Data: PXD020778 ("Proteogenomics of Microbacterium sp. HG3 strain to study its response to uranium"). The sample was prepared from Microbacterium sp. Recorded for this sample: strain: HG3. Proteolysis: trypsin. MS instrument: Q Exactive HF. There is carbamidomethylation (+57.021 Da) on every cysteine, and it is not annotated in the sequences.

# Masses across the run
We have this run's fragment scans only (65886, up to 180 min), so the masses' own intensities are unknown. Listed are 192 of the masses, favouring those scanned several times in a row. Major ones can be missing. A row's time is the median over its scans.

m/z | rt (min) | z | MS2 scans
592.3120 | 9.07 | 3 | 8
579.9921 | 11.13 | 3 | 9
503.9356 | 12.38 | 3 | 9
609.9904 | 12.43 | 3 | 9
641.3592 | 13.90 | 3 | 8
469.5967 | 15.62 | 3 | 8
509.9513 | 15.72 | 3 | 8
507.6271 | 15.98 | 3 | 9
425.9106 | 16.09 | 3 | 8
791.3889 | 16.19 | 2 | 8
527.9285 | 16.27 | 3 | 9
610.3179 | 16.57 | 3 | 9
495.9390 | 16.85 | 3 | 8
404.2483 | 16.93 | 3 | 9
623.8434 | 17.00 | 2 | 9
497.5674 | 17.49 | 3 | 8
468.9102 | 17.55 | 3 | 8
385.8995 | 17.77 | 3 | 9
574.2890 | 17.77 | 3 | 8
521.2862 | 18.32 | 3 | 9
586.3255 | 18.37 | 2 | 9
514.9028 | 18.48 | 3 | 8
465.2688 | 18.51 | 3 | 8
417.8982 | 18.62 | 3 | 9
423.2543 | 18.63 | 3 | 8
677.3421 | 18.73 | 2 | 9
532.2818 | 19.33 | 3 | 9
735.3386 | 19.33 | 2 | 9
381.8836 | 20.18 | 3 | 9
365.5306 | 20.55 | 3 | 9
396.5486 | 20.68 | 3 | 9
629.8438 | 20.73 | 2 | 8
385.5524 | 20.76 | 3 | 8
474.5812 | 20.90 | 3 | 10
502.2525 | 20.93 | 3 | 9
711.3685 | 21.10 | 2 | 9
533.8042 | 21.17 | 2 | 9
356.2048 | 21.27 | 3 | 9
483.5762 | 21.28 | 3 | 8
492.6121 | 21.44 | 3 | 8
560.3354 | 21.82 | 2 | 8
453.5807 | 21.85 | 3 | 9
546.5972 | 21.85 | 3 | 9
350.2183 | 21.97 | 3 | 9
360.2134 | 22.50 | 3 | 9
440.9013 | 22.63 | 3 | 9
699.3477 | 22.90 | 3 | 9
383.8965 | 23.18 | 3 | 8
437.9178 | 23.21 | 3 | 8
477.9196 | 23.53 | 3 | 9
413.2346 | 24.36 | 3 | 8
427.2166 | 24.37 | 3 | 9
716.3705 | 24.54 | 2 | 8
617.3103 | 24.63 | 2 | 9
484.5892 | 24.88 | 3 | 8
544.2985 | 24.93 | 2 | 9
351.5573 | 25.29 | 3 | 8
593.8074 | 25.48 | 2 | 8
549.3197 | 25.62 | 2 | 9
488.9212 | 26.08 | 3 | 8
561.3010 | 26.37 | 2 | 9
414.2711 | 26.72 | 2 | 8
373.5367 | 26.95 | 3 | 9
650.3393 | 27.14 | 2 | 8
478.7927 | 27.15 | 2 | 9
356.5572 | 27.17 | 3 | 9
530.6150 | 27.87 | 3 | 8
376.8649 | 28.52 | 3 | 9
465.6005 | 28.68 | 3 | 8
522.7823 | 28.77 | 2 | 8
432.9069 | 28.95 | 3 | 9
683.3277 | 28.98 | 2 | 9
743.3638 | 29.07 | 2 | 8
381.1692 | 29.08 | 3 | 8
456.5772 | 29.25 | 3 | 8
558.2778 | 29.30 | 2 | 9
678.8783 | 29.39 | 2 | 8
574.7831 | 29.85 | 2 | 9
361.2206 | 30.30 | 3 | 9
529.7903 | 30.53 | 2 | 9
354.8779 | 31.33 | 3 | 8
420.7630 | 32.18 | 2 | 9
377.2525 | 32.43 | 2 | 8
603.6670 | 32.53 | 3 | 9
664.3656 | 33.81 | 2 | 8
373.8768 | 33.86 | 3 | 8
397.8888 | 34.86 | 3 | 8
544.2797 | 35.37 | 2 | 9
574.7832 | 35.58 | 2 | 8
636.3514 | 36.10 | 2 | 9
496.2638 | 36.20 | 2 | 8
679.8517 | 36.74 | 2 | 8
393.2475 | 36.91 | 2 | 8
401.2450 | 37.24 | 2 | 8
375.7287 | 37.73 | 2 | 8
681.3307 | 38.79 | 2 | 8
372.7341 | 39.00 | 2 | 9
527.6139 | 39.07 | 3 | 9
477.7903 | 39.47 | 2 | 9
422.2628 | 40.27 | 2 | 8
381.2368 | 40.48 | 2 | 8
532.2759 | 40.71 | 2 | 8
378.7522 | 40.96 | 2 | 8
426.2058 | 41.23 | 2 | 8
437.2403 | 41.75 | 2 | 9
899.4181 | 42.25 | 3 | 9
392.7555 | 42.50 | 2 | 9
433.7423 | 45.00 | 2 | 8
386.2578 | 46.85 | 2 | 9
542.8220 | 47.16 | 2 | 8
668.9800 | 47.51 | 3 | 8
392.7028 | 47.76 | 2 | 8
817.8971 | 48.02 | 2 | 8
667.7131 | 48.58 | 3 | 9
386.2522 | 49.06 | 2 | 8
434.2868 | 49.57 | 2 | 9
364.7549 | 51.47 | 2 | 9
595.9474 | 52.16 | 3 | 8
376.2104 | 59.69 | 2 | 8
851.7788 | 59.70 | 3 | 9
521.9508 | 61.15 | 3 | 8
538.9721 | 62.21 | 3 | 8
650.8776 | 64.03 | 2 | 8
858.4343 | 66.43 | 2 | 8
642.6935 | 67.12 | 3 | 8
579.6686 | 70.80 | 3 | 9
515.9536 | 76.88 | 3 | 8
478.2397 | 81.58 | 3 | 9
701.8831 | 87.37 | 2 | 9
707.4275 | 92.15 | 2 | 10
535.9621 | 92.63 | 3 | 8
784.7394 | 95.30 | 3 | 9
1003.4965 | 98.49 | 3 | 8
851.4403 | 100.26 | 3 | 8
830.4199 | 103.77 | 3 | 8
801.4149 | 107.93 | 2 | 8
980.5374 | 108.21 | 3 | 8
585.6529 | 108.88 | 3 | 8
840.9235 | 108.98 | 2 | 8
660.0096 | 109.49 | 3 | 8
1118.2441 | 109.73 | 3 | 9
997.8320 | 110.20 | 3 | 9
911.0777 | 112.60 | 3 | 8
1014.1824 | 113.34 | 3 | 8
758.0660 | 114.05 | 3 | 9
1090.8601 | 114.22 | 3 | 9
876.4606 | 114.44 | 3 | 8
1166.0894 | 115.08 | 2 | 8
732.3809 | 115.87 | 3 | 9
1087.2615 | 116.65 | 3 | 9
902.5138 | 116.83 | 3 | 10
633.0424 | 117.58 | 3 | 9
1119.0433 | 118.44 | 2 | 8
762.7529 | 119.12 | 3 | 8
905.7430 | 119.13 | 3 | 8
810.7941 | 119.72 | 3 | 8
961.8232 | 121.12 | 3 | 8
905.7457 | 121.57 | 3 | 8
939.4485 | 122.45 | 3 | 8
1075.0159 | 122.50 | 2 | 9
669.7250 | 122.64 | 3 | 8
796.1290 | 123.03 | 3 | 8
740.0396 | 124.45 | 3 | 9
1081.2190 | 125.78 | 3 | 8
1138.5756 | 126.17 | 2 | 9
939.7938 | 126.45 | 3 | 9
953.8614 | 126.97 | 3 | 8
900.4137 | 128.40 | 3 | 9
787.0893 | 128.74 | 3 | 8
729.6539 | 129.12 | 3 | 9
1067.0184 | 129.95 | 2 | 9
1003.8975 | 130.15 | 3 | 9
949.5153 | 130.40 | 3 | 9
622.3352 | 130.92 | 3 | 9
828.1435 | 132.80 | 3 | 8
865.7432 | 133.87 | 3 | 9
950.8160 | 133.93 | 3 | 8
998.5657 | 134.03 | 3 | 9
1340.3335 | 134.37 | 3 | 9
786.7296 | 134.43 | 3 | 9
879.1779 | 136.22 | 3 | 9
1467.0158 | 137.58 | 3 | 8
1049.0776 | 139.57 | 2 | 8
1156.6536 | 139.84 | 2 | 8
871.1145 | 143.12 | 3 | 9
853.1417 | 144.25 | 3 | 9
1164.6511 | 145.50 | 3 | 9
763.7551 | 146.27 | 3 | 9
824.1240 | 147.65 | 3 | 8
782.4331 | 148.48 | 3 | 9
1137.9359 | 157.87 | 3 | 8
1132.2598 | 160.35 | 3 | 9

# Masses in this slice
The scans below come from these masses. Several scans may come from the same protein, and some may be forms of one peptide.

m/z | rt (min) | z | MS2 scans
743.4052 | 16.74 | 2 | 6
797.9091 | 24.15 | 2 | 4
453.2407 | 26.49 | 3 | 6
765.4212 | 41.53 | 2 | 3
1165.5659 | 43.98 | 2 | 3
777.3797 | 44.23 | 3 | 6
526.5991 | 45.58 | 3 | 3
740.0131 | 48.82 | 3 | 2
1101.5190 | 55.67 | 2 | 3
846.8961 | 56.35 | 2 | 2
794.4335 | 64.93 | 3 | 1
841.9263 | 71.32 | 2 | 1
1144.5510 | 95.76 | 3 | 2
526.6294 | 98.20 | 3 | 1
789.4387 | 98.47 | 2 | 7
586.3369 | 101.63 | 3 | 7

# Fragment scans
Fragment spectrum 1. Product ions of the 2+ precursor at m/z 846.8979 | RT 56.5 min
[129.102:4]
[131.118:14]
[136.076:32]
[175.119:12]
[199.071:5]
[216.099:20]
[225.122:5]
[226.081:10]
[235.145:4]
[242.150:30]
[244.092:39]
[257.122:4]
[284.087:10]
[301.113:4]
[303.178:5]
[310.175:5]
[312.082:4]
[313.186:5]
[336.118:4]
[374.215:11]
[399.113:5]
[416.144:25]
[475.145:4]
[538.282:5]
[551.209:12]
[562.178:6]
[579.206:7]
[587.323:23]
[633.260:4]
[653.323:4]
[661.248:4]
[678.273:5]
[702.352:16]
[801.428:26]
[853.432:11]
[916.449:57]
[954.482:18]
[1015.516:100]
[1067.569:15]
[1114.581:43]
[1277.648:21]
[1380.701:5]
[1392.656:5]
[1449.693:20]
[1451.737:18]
Ions assigned: 175.119 = y1, 303.178 = y3, 374.215 = y4, 587.323 = y6, 702.352 = y7, 801.428 = y8, 916.449 = y9, 1015.516 = y10, 1114.581 = y11, 1277.648 = y12, 1392.656 = y13, 1449.693 = y14, 244.092 = b2, 301.113 = b3, 416.144 = b4, 579.206 = b5, 678.273 = b6, 226.081 = b2-18, 284.087 = b3-17, 399.113 = b4-17, 562.178 = b5-17, 661.248 = b6-17, 216.099 = a2, 551.209 = a5, 336.118 = GDY internal, 136.076 = imm. Y
First choice: NEGDYVVDVDNVAGAR
Est. probability: 0.99
Probable second peptide in the scan: IQAGQQITTVDDLYK (2+, m/z 846.95): 242.150 = b2, 310.175 = y2, 313.186 = b3, 853.432 = y7, 954.482 = y8, 1380.701 = y12, 1451.737 = y13

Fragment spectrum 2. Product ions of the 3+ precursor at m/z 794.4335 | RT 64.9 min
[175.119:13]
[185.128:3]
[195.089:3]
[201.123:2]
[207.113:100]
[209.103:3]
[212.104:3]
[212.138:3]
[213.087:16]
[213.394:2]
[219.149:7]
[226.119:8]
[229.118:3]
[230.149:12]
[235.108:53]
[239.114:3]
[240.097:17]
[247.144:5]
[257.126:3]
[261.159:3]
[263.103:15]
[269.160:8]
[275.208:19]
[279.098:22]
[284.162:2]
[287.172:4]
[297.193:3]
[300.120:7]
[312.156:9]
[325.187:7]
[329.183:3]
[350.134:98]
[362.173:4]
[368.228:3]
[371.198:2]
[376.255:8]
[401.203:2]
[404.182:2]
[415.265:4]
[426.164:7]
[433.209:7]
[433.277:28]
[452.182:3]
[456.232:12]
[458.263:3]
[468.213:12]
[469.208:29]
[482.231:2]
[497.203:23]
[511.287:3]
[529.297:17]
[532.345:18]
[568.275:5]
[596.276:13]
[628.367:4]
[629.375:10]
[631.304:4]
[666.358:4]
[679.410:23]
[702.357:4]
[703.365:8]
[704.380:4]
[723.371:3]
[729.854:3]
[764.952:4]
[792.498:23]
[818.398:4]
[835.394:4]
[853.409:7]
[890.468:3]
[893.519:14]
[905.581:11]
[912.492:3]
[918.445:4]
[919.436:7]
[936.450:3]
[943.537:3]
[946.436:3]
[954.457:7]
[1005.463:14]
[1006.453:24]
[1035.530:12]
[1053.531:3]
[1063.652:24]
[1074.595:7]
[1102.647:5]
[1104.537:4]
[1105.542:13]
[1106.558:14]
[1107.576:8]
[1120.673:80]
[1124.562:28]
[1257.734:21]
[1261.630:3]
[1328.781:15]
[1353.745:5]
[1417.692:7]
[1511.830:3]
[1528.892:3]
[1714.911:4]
Ions assigned: 275.208 = y2, 376.255 = y3, 433.277 = y4, 532.345 = y5, 679.410 = y6, 792.498 = y7, 905.581 = y8, 1063.652 = y10, 1120.673 = y11, 1257.734 = y12, 629.375 = y12^2, 1328.781 = y13, 1528.892 = y15, 764.952 = y15^2, 893.519 = y17^2, 235.108 = b2, 350.134 = b3, 497.203 = b4, 596.276 = b5, 853.409 = b7, 954.457 = b8, 1053.531 = b9, 1124.562 = b10, 1261.630 = b11, 415.265 = y4-18, 835.394 = b7-18, 936.450 = b8-18, 1106.558 = b10-18, 729.854 = b14-18^2, 207.113 = a2, 469.208 = a4, 568.275 = a5, 195.089 = HG internal, 201.123 = TV internal, 209.103 = AH internal, 212.138 = TK-18 internal, 219.149 = FV-28 internal, 230.149 = TK internal, 247.144 = FV internal, 261.159 = LF internal, 263.103 = DF internal, 269.160 = GTK-18 internal, 279.098 = YD internal, 287.172 = GTK internal, 329.183 = GGTI internal, 362.173 = DFV internal, 401.203 = ETVA internal, 426.164 = YDF internal, 458.263 = VKET internal
First choice: AYDFVKETVAHGGTILFVGTKK
Est. probability: 0.99
From: 30S ribosomal protein S2 (rpsB, A0ACD4B1K3, Microbacterium maritypicum)

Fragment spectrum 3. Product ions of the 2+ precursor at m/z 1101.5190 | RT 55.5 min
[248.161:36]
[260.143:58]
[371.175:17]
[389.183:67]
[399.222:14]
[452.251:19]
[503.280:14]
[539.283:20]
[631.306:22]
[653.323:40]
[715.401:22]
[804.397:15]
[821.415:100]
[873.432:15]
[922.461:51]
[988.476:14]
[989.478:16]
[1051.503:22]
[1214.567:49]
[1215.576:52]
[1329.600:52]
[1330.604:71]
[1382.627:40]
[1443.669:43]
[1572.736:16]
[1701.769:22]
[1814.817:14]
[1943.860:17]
Ions assigned: 248.161 = y2, 452.251 = y4, 539.283 = y5, 653.323 = y6, 821.415 = y8, 922.461 = y9, 1051.503 = y10, 1214.567 = y11, 1329.600 = y12, 260.143 = b2, 389.183 = b3, 631.306 = b5, 873.432 = b7, 988.476 = b8, 804.397 = y8-17, 371.175 = b3-18, 989.478 = b8 M+1, 1215.576 = y11 M+1, 1330.604 = y12 M+1
First choice: MKELEELDYETPANSGFTK
Est. probability: 0.99
From: 30S ribosomal protein S2 (rpsB, A0ACD4B1K3, Microbacterium maritypicum)

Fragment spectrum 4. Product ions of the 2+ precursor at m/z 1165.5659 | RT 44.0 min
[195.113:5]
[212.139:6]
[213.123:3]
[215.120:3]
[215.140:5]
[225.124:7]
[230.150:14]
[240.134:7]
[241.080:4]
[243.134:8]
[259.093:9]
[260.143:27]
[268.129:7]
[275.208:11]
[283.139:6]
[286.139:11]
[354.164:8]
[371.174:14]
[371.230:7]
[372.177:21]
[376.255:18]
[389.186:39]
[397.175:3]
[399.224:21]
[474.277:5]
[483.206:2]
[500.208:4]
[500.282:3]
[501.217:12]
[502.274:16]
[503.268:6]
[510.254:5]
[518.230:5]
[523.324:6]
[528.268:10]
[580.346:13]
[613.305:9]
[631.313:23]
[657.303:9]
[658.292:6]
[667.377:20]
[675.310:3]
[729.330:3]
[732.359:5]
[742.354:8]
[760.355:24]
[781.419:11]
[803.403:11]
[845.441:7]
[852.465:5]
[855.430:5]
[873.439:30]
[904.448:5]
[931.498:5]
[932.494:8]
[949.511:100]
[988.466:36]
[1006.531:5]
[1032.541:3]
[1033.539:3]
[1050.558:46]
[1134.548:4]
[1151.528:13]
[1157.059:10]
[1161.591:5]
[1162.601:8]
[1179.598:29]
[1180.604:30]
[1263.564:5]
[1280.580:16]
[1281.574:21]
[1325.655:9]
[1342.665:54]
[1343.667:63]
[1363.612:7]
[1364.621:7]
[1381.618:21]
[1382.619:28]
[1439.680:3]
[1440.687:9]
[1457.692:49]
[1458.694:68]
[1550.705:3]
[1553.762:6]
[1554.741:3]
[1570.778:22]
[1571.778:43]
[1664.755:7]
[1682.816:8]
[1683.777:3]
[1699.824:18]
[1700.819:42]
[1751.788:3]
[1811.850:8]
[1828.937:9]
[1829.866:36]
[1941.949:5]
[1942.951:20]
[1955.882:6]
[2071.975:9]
Compared with scan 3, this peptide measures about 128.09 Da heavier. The peaks in common include that scan's b2, b3, b5, b7 and b8. Shifted by that mass: scan 3's y2 to 376.255 (y3 here), y4 to 580.346 (y5 here), y5 to 667.377 (y6 here), y6 to 781.419 (y7 here), y8 to 949.511 (y9 here).
Ions assigned: 275.208 = y2, 376.255 = y3, 523.324 = y4, 580.346 = y5, 667.377 = y6, 781.419 = y7, 852.465 = y8, 949.511 = y9, 1050.558 = y10, 1179.598 = y11, 1342.665 = y12, 1457.692 = y13, 1570.778 = y14, 1699.824 = y15, 1941.949 = y17, 260.143 = b2, 389.186 = b3, 502.274 = b4, 631.313 = b5, 760.355 = b6, 873.439 = b7, 988.466 = b8, 1151.528 = b9, 1280.580 = b10, 1381.618 = b11, 931.498 = y9-18, 1032.541 = y10-18, 1033.539 = y10-17, 1161.591 = y11-18, 1439.680 = y13-18, 1553.762 = y14-17, 1811.850 = y16-17, 371.174 = b3-18, 613.305 = b5-18, 855.430 = b7-18, 1363.612 = b11-18, 474.277 = a4, 732.359 = a6, 845.441 = a7, 1157.059 = prec-17^2, 212.139 = TK-18 internal, 215.140 = EL-28 internal, 225.124 = EL-18 internal, 230.150 = TK internal, 241.080 = EE-18 internal, 243.134 = EL internal, 259.093 = EE internal, 283.139 = PAN internal, 354.164 = ELE-18 internal, 371.230 = KEL internal, 372.177 = ELE internal, 501.217 = ELEE internal, 1180.604 = y11 M+1, 1281.574 = b10 M+1, 1343.667 = y12 M+1, 1364.621 = b11-18 M+1, 1382.619 = b11 M+1, 1458.694 = y13 M+1
First choice: MKELEELDYETPANSGFTKK
Est. probability: 0.99
From: 30S ribosomal protein S2 (rpsB, A0ACD4B1K3, Microbacterium maritypicum)

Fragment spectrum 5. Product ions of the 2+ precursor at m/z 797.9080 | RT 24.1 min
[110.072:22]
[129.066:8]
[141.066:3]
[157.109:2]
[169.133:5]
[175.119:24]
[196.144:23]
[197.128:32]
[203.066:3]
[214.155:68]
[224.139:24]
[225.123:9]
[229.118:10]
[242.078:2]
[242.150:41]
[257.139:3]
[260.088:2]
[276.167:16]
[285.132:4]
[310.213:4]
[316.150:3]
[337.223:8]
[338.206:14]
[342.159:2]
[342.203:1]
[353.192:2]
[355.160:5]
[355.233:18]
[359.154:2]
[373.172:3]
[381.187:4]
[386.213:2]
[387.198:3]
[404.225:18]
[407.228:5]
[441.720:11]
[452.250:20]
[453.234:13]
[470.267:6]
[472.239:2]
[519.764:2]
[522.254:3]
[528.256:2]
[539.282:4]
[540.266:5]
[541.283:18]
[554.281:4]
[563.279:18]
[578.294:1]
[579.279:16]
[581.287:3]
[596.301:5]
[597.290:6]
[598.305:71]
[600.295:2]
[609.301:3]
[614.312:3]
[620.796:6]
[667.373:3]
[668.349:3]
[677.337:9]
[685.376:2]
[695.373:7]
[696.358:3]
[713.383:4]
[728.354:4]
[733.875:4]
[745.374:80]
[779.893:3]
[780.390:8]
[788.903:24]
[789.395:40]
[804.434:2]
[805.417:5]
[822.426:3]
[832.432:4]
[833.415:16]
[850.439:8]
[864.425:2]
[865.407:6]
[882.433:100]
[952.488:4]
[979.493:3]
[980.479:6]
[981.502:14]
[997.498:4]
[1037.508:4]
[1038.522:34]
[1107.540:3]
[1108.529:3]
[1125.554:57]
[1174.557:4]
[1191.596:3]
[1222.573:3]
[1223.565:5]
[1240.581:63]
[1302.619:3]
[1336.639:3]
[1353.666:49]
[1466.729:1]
Ions assigned: 175.119 = y1, 276.167 = y2, 404.225 = y3, 541.283 = y4, 598.305 = y5, 745.374 = y6, 882.433 = y7, 441.720 = y7^2, 981.502 = y8, 1038.522 = y9, 519.764 = y9^2, 1125.554 = y10, 563.279 = y10^2, 1240.581 = y11, 620.796 = y11^2, 1353.666 = y12, 677.337 = y12^2, 733.875 = y13^2, 242.150 = b2, 355.233 = b3, 614.312 = b6, 713.383 = b7, 850.439 = b8, 1191.596 = b11, 596.301 = b11^2, 157.109 = y1-18, 386.213 = y3-18, 387.198 = y3-17, 728.354 = y6-17, 864.425 = y7-18, 865.407 = y7-17, 1107.540 = y10-18, 1108.529 = y10-17, 554.281 = y10-18^2, 1222.573 = y11-18, 1223.565 = y11-17, 1336.639 = y12-17, 224.139 = b2-18, 225.123 = b2-17, 337.223 = b3-18, 338.206 = b3-17, 452.250 = b4-18, 453.234 = b4-17, 539.282 = b5-18, 540.266 = b5-17, 597.290 = b6-17, 695.373 = b7-18, 696.358 = b7-17, 832.432 = b8-18, 833.415 = b8-17, 979.493 = b9-18, 980.479 = b9-17, 1037.508 = b10-17, 1174.557 = b11-17, 1302.619 = b12-17, 214.155 = a2, 788.903 = prec-18^2, 789.395 = prec-17^2, 203.066 = DS internal, 229.118 = LD internal, 242.078 = DSG-18 internal, 257.139 = HF-28 internal, 260.088 = DSG internal, 285.132 = HF internal, 316.150 = LDS internal, 342.159 = HFG internal, 342.203 = LLD internal, 359.154 = DSGV internal, 373.172 = LDSG internal, 381.187 = SGVH internal, 110.072 = imm. H
First choice: QLLDSGVHFGHQTR
Est. probability: 0.99
From: 30S ribosomal protein S2 (rpsB, A0ACD4B1K3, Microbacterium maritypicum)

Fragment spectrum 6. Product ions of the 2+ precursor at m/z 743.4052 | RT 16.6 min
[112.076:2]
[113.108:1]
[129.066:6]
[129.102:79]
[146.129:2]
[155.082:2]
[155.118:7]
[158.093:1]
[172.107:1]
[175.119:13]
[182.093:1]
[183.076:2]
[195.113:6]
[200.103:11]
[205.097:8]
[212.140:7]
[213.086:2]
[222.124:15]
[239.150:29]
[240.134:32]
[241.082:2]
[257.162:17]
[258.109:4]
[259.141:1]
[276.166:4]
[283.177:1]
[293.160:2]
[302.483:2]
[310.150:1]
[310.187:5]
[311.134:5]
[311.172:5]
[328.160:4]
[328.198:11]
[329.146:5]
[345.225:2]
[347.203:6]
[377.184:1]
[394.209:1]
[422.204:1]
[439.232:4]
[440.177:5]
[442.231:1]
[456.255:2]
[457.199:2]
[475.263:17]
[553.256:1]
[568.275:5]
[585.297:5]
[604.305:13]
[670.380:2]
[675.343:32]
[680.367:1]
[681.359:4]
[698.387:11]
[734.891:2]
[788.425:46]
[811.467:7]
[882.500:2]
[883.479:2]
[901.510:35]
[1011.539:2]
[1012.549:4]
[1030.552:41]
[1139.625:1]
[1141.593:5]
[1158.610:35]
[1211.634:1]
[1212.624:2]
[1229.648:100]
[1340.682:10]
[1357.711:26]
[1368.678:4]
Ions assigned: 175.119 = y1, 276.166 = y2, 347.203 = y3, 475.263 = y4, 604.305 = y5, 675.343 = y6, 788.425 = y7, 901.510 = y8, 1030.552 = y9, 1158.610 = y10, 1229.648 = y11, 1357.711 = y12, 257.162 = b2, 328.198 = b3, 456.255 = b4, 585.297 = b5, 698.387 = b6, 811.467 = b7, 882.500 = b8, 1011.539 = b9, 158.093 = y1-17, 259.141 = y2-17, 1012.549 = y9-18, 1141.593 = y10-17, 1211.634 = y11-18, 1212.624 = y11-17, 1340.682 = y12-17, 239.150 = b2-18, 240.134 = b2-17, 310.187 = b3-18, 311.172 = b3-17, 439.232 = b4-17, 568.275 = b5-17, 680.367 = b6-18, 681.359 = b6-17, 734.891 = prec-17^2, 172.107 = QA-28 internal, 200.103 = QA internal, 258.109 = QE internal, 311.134 = AQE-18 internal, 328.160 = QAQ internal, 329.146 = AQE internal, 442.231 = AQEI internal
First choice: KQAQEILAEQATR
Est. probability: 0.99
From: 30S ribosomal protein S2 (rpsB, A0ACD4B1K3, Microbacterium maritypicum)

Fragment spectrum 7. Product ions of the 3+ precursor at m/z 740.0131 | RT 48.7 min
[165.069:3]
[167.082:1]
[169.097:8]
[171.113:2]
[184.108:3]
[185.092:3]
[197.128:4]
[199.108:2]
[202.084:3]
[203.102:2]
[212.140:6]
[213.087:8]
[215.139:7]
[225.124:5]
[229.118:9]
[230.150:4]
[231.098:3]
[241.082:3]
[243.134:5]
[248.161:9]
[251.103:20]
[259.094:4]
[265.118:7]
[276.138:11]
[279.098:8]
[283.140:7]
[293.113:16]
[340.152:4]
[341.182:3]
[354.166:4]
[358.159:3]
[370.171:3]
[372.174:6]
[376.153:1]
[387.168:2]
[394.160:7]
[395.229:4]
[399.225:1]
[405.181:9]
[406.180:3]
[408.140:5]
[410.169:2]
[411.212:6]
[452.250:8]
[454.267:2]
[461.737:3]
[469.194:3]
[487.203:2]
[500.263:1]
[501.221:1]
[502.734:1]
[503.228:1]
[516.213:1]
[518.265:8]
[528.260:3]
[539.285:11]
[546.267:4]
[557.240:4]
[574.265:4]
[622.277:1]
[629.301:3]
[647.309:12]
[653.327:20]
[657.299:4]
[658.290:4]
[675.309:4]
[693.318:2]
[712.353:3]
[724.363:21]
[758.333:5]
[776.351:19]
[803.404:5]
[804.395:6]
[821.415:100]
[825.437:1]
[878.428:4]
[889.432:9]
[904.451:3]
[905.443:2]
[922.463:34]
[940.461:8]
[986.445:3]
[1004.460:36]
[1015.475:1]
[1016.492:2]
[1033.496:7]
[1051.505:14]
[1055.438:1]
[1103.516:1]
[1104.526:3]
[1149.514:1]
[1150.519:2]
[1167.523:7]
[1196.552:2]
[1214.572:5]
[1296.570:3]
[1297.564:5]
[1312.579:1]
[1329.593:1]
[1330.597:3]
Relative to scan 3, the neutral mass is about 15.99 Da heavier. Recurring here: that scan's y4, y5, y6, y8, y9, y10, y11 and y12. Moved by the same mass: that scan's b2 to 276.138, b3 to 405.181, b5 to 647.309, b7 to 889.432, b8 to 1004.460.
Ions assigned: 248.161 = y2, 395.229 = y3, 452.250 = y4, 539.285 = y5, 653.327 = y6, 724.363 = y7, 821.415 = y8, 411.212 = y8^2, 922.463 = y9, 461.737 = y9^2, 1051.505 = y10, 1214.572 = y11, 1329.593 = y12, 276.138 = b2, 405.181 = b3, 518.265 = b4, 647.309 = b5, 776.351 = b6, 889.432 = b7, 1004.460 = b8, 502.734 = b8^2, 1167.523 = b9, 1296.570 = b10, 230.150 = y2-18, 803.404 = y8-18, 804.395 = y8-17, 904.451 = y9-18, 905.443 = y9-17, 1033.496 = y10-18, 1196.552 = y11-18, 1312.579 = y12-17, 212.140 = b2-64, 341.182 = b3-64, 387.168 = b3-18, 454.267 = b4-64, 629.301 = b5-18, 712.353 = b6-64, 758.333 = b6-18, 825.437 = b7-64, 940.461 = b8-64, 986.445 = b8-18, 1149.514 = b9-18, 169.097 = PA internal, 171.113 = TP-28 internal, 199.108 = TP internal, 202.084 = NS internal, 203.102 = ET-28 internal, 213.087 = ET-18 internal, 215.139 = EL-28 internal, 225.124 = EL-18 internal, 229.118 = LD internal, 231.098 = ET internal, 241.082 = EE-18 internal, 243.134 = EL internal, 251.103 = DY-28 internal, 259.094 = EE internal, 265.118 = YE-28 internal, 279.098 = DY internal, 283.140 = PAN internal, 293.113 = YE internal, 340.152 = ELD-18 internal, 354.166 = ELE-18 internal, 358.159 = ELD internal, 370.171 = PANS internal, 372.174 = ELE internal, 376.153 = YET-18 internal, 394.160 = YET internal, 408.140 = DYE internal, 487.203 = EELD internal, 501.221 = ELEE internal, 574.265 = PANSGF internal, 1150.519 = b9-18 M+1, 1297.564 = b10 M+1
First choice: M[Oxidation]KELEELDYETPANSGFTK
Est. probability: 0.99
From: 30S ribosomal protein S2 (rpsB, A0ACD4B1K3, Microbacterium maritypicum)

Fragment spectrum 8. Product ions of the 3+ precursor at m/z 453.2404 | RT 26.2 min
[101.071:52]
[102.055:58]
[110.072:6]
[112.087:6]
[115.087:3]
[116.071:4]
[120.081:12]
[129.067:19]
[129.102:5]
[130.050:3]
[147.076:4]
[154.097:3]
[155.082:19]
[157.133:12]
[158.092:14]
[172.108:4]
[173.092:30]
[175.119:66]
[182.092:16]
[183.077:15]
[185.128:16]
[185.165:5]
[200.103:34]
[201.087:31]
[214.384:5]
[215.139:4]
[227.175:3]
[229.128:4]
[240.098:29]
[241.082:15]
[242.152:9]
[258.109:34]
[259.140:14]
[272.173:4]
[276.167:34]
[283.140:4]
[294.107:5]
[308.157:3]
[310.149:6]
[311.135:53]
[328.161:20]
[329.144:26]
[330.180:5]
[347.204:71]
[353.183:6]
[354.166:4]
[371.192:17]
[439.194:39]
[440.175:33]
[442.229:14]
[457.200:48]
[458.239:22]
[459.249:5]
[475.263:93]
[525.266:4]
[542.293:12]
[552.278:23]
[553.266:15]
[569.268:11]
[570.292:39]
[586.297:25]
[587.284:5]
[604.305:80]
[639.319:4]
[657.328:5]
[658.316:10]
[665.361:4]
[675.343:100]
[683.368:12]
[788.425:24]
Relative to scan 6, the neutral mass is about 128.10 Da lighter. The peaks in common include scan 6's y1, y2, y3, y4, y5, y6 and y7. Moved by the same mass: scan 6's b3 to 200.103 (b2 here), b4 to 328.161 (b3 here), b5 to 457.200 (b4 here), b6 to 570.292 (b5 here), b7 to 683.368 (b6 here).
Ions assigned: 175.119 = y1, 276.167 = y2, 347.204 = y3, 475.263 = y4, 604.305 = y5, 675.343 = y6, 788.425 = y7, 200.103 = b2, 328.161 = b3, 457.200 = b4, 570.292 = b5, 683.368 = b6, 158.092 = y1-17, 259.140 = y2-17, 330.180 = y3-17, 458.239 = y4-17, 229.128 = y4-18^2, 586.297 = y5-18, 587.284 = y5-17, 657.328 = y6-18, 658.316 = y6-17, 182.092 = b2-18, 183.077 = b2-17, 310.149 = b3-18, 311.135 = b3-17, 439.194 = b4-18, 440.175 = b4-17, 552.278 = b5-18, 553.266 = b5-17, 665.361 = b6-18, 101.071 = a1, 172.108 = a2, 542.293 = a5, 155.082 = AT-18 internal, 157.133 = LA-28 internal, 173.092 = AT internal, 185.128 = LA internal, 201.087 = AE internal, 227.175 = IL internal, 240.098 = QE-18 internal, 258.109 = QE internal, 329.144 = AQE internal, 353.183 = QEI-18 internal, 371.192 = QEI internal, 442.229 = AQEI internal, 102.055 = imm. E, 112.087 = imm. R-17
First choice: QAQEILAEQATR
Est. probability: 0.99
From: 30S ribosomal protein S2 (rpsB, A0ACD4B1K3, Microbacterium maritypicum)

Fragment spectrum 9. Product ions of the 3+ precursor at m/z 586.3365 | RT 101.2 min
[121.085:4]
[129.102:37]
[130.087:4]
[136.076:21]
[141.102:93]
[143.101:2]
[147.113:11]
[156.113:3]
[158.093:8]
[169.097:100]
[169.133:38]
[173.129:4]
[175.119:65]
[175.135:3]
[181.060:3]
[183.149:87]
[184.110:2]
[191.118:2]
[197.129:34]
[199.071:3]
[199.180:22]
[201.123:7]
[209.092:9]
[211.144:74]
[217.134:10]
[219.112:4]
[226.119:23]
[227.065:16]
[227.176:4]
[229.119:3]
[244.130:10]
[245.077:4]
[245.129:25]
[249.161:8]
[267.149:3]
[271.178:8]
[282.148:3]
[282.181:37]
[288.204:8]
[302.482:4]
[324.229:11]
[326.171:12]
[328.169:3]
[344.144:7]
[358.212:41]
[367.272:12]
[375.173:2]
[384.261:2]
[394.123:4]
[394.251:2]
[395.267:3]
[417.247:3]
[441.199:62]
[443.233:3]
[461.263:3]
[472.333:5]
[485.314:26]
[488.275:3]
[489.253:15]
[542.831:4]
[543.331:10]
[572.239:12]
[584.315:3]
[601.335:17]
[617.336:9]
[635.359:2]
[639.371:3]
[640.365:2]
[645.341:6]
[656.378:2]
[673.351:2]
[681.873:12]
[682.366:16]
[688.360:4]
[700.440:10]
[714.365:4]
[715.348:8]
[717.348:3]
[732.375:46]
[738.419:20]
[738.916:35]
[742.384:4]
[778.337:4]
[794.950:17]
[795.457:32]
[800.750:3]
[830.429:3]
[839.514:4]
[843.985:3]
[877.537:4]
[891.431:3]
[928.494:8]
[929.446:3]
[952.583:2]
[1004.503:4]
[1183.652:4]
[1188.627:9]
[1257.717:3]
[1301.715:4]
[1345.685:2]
Ions assigned: 175.119 = y1, 288.204 = y2, 472.333 = y4, 700.440 = y6, 485.314 = y8^2, 542.831 = y9^2, 681.873 = y11^2, 738.419 = y12^2, 794.950 = y13^2, 169.097 = b2, 282.181 = b3, 395.267 = b4, 673.351 = b6, 158.093 = y1-17, 271.178 = y2-17, 384.261 = y3-17, 839.514 = y7-17, 952.583 = y8-17, 1345.685 = y11-17, 141.102 = a2, 367.272 = a4, 324.229 = PLI internal, 344.144 = DDL internal, 394.123 = YDD internal, 717.348 = PLIYDD internal, 136.076 = imm. Y, 738.916 = y12^2 M+1, 795.457 = y13^2 M+1
First choice: APLIYDDLRDLALLR
Est. probability: 0.99

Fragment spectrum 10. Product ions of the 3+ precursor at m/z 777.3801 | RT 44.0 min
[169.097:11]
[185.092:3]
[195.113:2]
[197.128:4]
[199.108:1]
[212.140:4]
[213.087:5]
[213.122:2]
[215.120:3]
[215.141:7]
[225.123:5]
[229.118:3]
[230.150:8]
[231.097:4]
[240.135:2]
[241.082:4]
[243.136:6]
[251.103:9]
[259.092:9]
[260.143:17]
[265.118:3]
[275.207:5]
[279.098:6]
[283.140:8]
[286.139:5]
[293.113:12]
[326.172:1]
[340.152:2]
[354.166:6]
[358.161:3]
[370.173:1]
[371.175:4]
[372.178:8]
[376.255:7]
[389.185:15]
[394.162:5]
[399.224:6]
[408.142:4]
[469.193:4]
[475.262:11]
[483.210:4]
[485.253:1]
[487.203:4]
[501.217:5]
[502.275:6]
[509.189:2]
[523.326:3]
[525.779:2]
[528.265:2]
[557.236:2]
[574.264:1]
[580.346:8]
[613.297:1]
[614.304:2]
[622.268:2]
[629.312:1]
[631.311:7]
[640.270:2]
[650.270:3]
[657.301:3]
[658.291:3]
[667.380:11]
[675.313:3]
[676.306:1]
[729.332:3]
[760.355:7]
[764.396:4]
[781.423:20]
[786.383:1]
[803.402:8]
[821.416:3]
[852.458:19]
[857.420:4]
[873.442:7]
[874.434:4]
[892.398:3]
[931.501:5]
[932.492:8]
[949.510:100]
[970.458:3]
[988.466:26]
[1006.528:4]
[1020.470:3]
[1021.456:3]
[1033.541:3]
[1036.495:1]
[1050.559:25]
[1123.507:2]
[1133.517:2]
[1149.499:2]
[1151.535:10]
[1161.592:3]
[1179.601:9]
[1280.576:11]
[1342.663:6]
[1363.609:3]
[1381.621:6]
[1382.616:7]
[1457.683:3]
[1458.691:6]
The same neutral mass as scan 4, in a different charge state and at about the same time. Shared peaks include scan 4's y6, y7, y8, y9, y10, y11, y12 and y13.
Ions assigned: 275.207 = y2, 376.255 = y3, 523.326 = y4, 580.346 = y5, 667.380 = y6, 781.423 = y7, 852.458 = y8, 949.510 = y9, 475.262 = y9^2, 1050.559 = y10, 525.779 = y10^2, 1179.601 = y11, 1342.663 = y12, 1457.683 = y13, 260.143 = b2, 389.185 = b3, 502.275 = b4, 631.311 = b5, 760.355 = b6, 873.442 = b7, 988.466 = b8, 1151.535 = b9, 1280.576 = b10, 1381.621 = b11, 764.396 = y7-17, 931.501 = y9-18, 932.492 = y9-17, 1033.541 = y10-17, 1161.592 = y11-18, 371.175 = b3-18, 613.297 = b5-18, 970.458 = b8-18, 1133.517 = b9-18, 1363.609 = b11-18, 169.097 = PA internal, 199.108 = TP internal, 212.140 = TK-18 internal, 213.087 = ET-18 internal, 215.141 = EL-28 internal, 225.123 = EL-18 internal, 229.118 = LD internal, 230.150 = TK internal, 231.097 = ET internal, 241.082 = EE-18 internal, 243.136 = EL internal, 251.103 = DY-28 internal, 259.092 = EE internal, 265.118 = YE-28 internal, 279.098 = DY internal, 283.140 = PAN internal, 293.113 = YE internal, 340.152 = ELD-18 internal, 354.166 = ELE-18 internal, 358.161 = ELD internal, 370.173 = PANS internal, 372.178 = ELE internal, 394.162 = YET internal, 408.142 = DYE internal, 487.203 = EELD internal, 501.217 = ELEE internal, 509.189 = DYET internal, 574.264 = PANSGF internal, 1382.616 = b11 M+1, 1458.691 = y13 M+1
First choice: MKELEELDYETPANSGFTKK
Est. probability: 0.99
From: 30S ribosomal protein S2 (rpsB, A0ACD4B1K3, Microbacterium maritypicum)

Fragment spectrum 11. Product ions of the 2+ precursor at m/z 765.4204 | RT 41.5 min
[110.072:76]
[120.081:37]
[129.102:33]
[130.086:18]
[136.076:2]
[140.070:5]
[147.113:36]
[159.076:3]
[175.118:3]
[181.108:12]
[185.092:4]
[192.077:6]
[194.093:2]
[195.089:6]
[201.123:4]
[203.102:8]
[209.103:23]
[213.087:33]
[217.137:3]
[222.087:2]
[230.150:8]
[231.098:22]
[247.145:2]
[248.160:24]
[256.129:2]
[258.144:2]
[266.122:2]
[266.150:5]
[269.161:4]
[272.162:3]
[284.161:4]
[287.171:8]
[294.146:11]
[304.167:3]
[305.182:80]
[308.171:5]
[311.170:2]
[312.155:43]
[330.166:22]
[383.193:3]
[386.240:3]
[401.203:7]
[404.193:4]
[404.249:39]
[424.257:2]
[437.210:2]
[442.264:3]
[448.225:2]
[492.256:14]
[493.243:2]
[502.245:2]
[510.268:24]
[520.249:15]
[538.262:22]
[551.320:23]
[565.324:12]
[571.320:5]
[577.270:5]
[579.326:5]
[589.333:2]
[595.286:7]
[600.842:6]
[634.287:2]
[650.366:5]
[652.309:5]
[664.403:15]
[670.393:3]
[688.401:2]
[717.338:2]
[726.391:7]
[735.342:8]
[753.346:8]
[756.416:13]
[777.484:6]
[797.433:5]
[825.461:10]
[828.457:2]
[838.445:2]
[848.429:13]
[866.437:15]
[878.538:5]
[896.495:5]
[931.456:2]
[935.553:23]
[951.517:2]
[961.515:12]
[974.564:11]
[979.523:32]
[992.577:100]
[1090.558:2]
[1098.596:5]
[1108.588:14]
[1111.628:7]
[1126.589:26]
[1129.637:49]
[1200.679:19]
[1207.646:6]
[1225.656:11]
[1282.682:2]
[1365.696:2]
Ions assigned: 147.113 = y1, 248.160 = y2, 305.182 = y3, 404.249 = y4, 551.320 = y5, 664.403 = y6, 777.484 = y7, 878.538 = y8, 935.553 = y9, 992.577 = y10, 1129.637 = y11, 565.324 = y11^2, 1200.679 = y12, 600.842 = y12^2, 650.366 = y13^2, 231.098 = b2, 330.166 = b3, 401.203 = b4, 538.262 = b5, 595.286 = b6, 652.309 = b7, 753.346 = b8, 866.437 = b9, 979.523 = b10, 1126.589 = b11, 1225.656 = b12, 1282.682 = b13, 129.102 = y1-18, 130.086 = y1-17, 230.150 = y2-18, 287.171 = y3-18, 386.240 = y4-18, 974.564 = y10-18, 1111.628 = y11-18, 213.087 = b2-18, 312.155 = b3-18, 383.193 = b4-18, 520.249 = b5-18, 577.270 = b6-18, 634.287 = b7-18, 735.342 = b8-18, 848.429 = b9-18, 961.515 = b10-18, 1108.588 = b11-18, 1207.646 = b12-18, 203.102 = a2, 510.268 = a5, 838.445 = a9, 1098.596 = a11, 756.416 = prec-18^2, 159.076 = GT internal, 181.108 = AH-28 internal, 195.089 = HG internal, 201.123 = TV internal, 209.103 = AH internal, 247.145 = FV internal, 258.144 = VGT internal, 266.122 = AHG internal, 272.162 = TVA internal, 304.167 = FVG internal, 308.171 = VAH internal, 110.072 = imm. H, 120.081 = imm. F
First choice: ETVAHGGTILFVGTK
Est. probability: 0.99
From: 30S ribosomal protein S2 (rpsB, A0ACD4B1K3, Microbacterium maritypicum)

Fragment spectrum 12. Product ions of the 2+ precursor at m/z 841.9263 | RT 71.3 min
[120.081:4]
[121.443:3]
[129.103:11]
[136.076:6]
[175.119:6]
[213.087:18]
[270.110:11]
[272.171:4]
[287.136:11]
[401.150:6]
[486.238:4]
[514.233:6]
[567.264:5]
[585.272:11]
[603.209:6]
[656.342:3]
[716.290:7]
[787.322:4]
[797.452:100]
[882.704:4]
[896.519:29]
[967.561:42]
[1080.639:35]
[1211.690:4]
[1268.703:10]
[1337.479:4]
Ions assigned: 175.119 = y1, 272.171 = y2, 797.452 = y7, 896.519 = y8, 967.561 = y9, 1080.639 = y10, 1211.690 = y11, 1268.703 = y12, 603.209 = b6, 716.290 = b7, 787.322 = b8, 213.087 = DP internal, 270.110 = PDG internal, 401.150 = PDGM internal, 514.233 = PDGML internal, 585.272 = PDGMLA internal
First choice: SDPDGMLAVPVETVPR
Est. probability: 0.99

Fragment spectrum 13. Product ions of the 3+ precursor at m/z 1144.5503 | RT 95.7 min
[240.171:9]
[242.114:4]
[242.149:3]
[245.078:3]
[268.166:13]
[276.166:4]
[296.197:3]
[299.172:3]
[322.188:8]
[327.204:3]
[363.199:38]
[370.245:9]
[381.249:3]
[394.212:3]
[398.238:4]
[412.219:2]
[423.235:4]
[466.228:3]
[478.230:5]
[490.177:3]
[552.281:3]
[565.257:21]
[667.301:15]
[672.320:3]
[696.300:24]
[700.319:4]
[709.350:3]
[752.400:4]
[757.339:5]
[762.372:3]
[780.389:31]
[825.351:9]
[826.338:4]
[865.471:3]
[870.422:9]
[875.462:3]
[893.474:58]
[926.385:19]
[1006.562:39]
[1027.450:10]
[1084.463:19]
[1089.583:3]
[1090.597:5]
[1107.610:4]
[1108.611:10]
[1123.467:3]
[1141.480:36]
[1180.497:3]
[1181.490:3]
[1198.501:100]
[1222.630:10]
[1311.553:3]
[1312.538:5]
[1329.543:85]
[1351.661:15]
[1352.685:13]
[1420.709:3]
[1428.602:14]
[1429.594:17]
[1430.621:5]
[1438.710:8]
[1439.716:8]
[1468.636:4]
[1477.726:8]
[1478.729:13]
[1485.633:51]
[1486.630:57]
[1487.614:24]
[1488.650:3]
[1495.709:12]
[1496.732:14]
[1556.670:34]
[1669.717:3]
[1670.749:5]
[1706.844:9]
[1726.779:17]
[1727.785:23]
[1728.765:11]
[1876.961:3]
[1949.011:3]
Ions assigned: 276.166 = y2, 363.199 = y3, 478.230 = y4, 565.257 = y5, 696.300 = y6, 825.351 = y7, 926.385 = y8, 1027.450 = y9, 1084.463 = y10, 1141.480 = y11, 1198.501 = y12, 1329.543 = y13, 1428.602 = y14, 1485.633 = y15, 1556.670 = y16, 1726.779 = y18, 322.188 = b3, 423.235 = b4, 552.281 = b5, 667.301 = b6, 780.389 = b7, 893.474 = b8, 1006.562 = b9, 1107.610 = b10, 1222.630 = b11, 1351.661 = b12, 1438.710 = b13, 1495.709 = b14, 1477.726 = b30^2, 1123.467 = y11-18, 1180.497 = y12-18, 1181.490 = y12-17, 1311.553 = y13-18, 1312.538 = y13-17, 762.372 = b7-18, 875.462 = b8-18, 1089.583 = b10-18, 1420.709 = b13-18, 752.400 = a7, 242.114 = SGP internal, 242.149 = GLA internal, 245.078 = ED internal, 268.166 = GPI internal, 299.172 = GLAG internal, 381.249 = PIGL internal, 1429.594 = y14 M+1, 1439.716 = b13 M+1, 1486.630 = y15 M+1, 1727.785 = y18 M+1
First choice: ALHTEDLLITDESGPIGLAGVMGGGTTEMSDSTR
Est. probability: 0.99

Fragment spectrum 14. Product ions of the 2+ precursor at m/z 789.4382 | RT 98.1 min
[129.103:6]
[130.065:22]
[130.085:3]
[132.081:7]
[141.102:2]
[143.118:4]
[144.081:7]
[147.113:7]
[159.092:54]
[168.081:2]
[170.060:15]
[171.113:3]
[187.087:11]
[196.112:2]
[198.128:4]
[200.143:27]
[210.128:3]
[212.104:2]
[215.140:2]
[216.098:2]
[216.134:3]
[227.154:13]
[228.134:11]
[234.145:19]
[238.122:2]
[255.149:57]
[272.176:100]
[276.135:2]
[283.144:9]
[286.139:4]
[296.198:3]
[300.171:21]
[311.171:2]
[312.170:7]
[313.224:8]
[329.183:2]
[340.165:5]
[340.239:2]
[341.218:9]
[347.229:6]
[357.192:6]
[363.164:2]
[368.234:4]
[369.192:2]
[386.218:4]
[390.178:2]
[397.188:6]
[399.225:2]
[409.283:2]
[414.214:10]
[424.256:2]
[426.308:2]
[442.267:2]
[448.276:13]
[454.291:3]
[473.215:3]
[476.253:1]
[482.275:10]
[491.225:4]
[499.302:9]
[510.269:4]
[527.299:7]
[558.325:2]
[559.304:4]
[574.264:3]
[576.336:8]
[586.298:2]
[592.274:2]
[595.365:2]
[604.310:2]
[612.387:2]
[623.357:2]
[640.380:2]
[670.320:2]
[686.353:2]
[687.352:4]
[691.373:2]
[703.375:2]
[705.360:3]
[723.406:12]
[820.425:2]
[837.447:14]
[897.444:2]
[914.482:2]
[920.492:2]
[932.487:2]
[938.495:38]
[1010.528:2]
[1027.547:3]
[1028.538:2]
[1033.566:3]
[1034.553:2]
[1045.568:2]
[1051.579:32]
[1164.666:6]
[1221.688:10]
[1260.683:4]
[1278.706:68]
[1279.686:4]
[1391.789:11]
Ions assigned: 147.113 = y1, 234.145 = y2, 347.229 = y3, 448.276 = y4, 576.336 = y5, 723.406 = y6, 837.447 = y7, 938.495 = y8, 1051.579 = y9, 1164.666 = y10, 1221.688 = y11, 1278.706 = y12, 1391.789 = y13, 300.171 = b2, 357.192 = b3, 414.214 = b4, 527.299 = b5, 640.380 = b6, 129.103 = y1-18, 130.085 = y1-17, 216.134 = y2-18, 558.325 = y5-18, 559.304 = y5-17, 820.425 = y7-17, 920.492 = y8-18, 1033.566 = y9-18, 1034.553 = y9-17, 272.176 = a2, 386.218 = a4, 499.302 = a5, 612.387 = a6, 143.118 = LG-28 internal, 171.113 = LG internal, 215.140 = LT internal, 216.098 = TN internal, 228.134 = LGG internal, 276.135 = FQ internal, 311.171 = LTN-18 internal, 329.183 = LTN internal, 341.218 = LGGL internal, 363.164 = TNF internal, 390.178 = NFQ internal, 442.267 = LLTN internal, 476.253 = LTNF internal, 491.225 = TNFQ internal, 159.092 = imm. W
First choice: WLGGLLTNFQTISK
Est. probability: 0.99
From: 30S ribosomal protein S2 (rpsB, A0ACD4B1K3, Microbacterium maritypicum)

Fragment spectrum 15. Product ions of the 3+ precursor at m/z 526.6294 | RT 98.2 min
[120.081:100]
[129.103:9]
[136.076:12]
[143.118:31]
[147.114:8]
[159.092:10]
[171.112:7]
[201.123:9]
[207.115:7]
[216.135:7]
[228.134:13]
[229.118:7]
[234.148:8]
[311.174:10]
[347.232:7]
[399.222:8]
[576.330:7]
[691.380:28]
The same neutral mass as scan 14, at another charge and at about the same time. The peaks in common include scan 14's y1, y2, y3 and y5.
Ions assigned: 147.114 = y1, 234.148 = y2, 347.232 = y3, 576.330 = y5, 129.103 = y1-18, 216.135 = y2-18, 143.118 = LG-28 internal, 171.112 = LG internal, 201.123 = IS internal, 228.134 = LGG internal, 120.081 = imm. F, 159.092 = imm. W
First choice: WLGGLLTNFQTISK
Est. probability: 0.90
From: 30S ribosomal protein S2 (rpsB, A0ACD4B1K3, Microbacterium maritypicum)

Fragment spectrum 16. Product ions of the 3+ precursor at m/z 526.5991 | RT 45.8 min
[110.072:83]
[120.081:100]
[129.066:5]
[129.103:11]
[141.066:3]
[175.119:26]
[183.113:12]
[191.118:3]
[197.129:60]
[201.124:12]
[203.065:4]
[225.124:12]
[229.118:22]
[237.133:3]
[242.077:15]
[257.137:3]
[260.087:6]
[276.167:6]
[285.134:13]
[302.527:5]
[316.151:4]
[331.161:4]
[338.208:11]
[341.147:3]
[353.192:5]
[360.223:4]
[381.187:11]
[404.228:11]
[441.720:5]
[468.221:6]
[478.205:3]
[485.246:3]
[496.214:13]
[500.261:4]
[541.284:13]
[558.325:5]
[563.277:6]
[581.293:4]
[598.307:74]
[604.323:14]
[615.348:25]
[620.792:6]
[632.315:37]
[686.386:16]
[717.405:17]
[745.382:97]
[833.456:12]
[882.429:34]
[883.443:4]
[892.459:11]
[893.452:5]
Against scan 5, this peptide measures about 17.03 Da lighter. Shared peaks include scan 5's y3, y4, y5, y6, y7, y7^2, y10^2 and y11^2. Shifted by that mass: that scan's b2 to 225.124, b3 to 338.208.
Ions assigned: 175.119 = y1, 276.167 = y2, 404.228 = y3, 541.284 = y4, 598.307 = y5, 745.382 = y6, 882.429 = y7, 441.720 = y7^2, 563.277 = y10^2, 620.792 = y11^2, 225.124 = b2, 338.208 = b3, 197.129 = a2, 201.124 = LD-28 internal, 203.065 = DS internal, 229.118 = LD internal, 237.133 = VH internal, 242.077 = DSG-18 internal, 260.087 = DSG internal, 285.134 = HF internal, 316.151 = LDS internal, 381.187 = SGVH internal, 110.072 = imm. H, 120.081 = imm. F
First choice: [Gln->pyro-Glu]-QLLDSGVHFGHQTR
Est. probability: 0.99
From: 30S ribosomal protein S2 (rpsB, A0ACD4B1K3, Microbacterium maritypicum)

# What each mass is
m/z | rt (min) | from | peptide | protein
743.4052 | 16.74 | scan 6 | KQAQEILAEQATR | rpsB
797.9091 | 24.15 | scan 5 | QLLDSGVHFGHQTR | rpsB
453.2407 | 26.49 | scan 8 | QAQEILAEQATR | rpsB
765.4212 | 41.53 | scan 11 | ETVAHGGTILFVGTK | rpsB
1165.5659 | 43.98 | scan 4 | MKELEELDYETPANSGFTKK | rpsB
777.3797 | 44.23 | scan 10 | MKELEELDYETPANSGFTKK | rpsB
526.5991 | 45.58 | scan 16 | [Gln->pyro-Glu]-QLLDSGVHFGHQTR | rpsB
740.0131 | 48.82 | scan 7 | M[Oxidation]KELEELDYETPANSGFTK | rpsB
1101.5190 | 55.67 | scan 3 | MKELEELDYETPANSGFTK | rpsB
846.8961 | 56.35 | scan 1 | NEGDYVVDVDNVAGAR | -
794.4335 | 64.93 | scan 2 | AYDFVKETVAHGGTILFVGTKK | rpsB
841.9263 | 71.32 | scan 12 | SDPDGMLAVPVETVPR | -
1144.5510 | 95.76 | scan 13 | ALHTEDLLITDESGPIGLAGVMGGGTTEMSDSTR | -
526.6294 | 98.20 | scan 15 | WLGGLLTNFQTISK | rpsB
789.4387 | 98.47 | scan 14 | WLGGLLTNFQTISK | rpsB
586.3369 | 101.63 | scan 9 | APLIYDDLRDLALLR | -

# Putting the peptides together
- Scans 2, 3, 4, 5, 6, 7, 8, 10, 11, 14, 15 and 16: 8 peptides of 30S ribosomal protein S2 (rpsB, A0ACD4B1K3, Microbacterium maritypicum). These scans cover residues 8-21, 53-86, 96-109 and 114-133 of its 316 residues.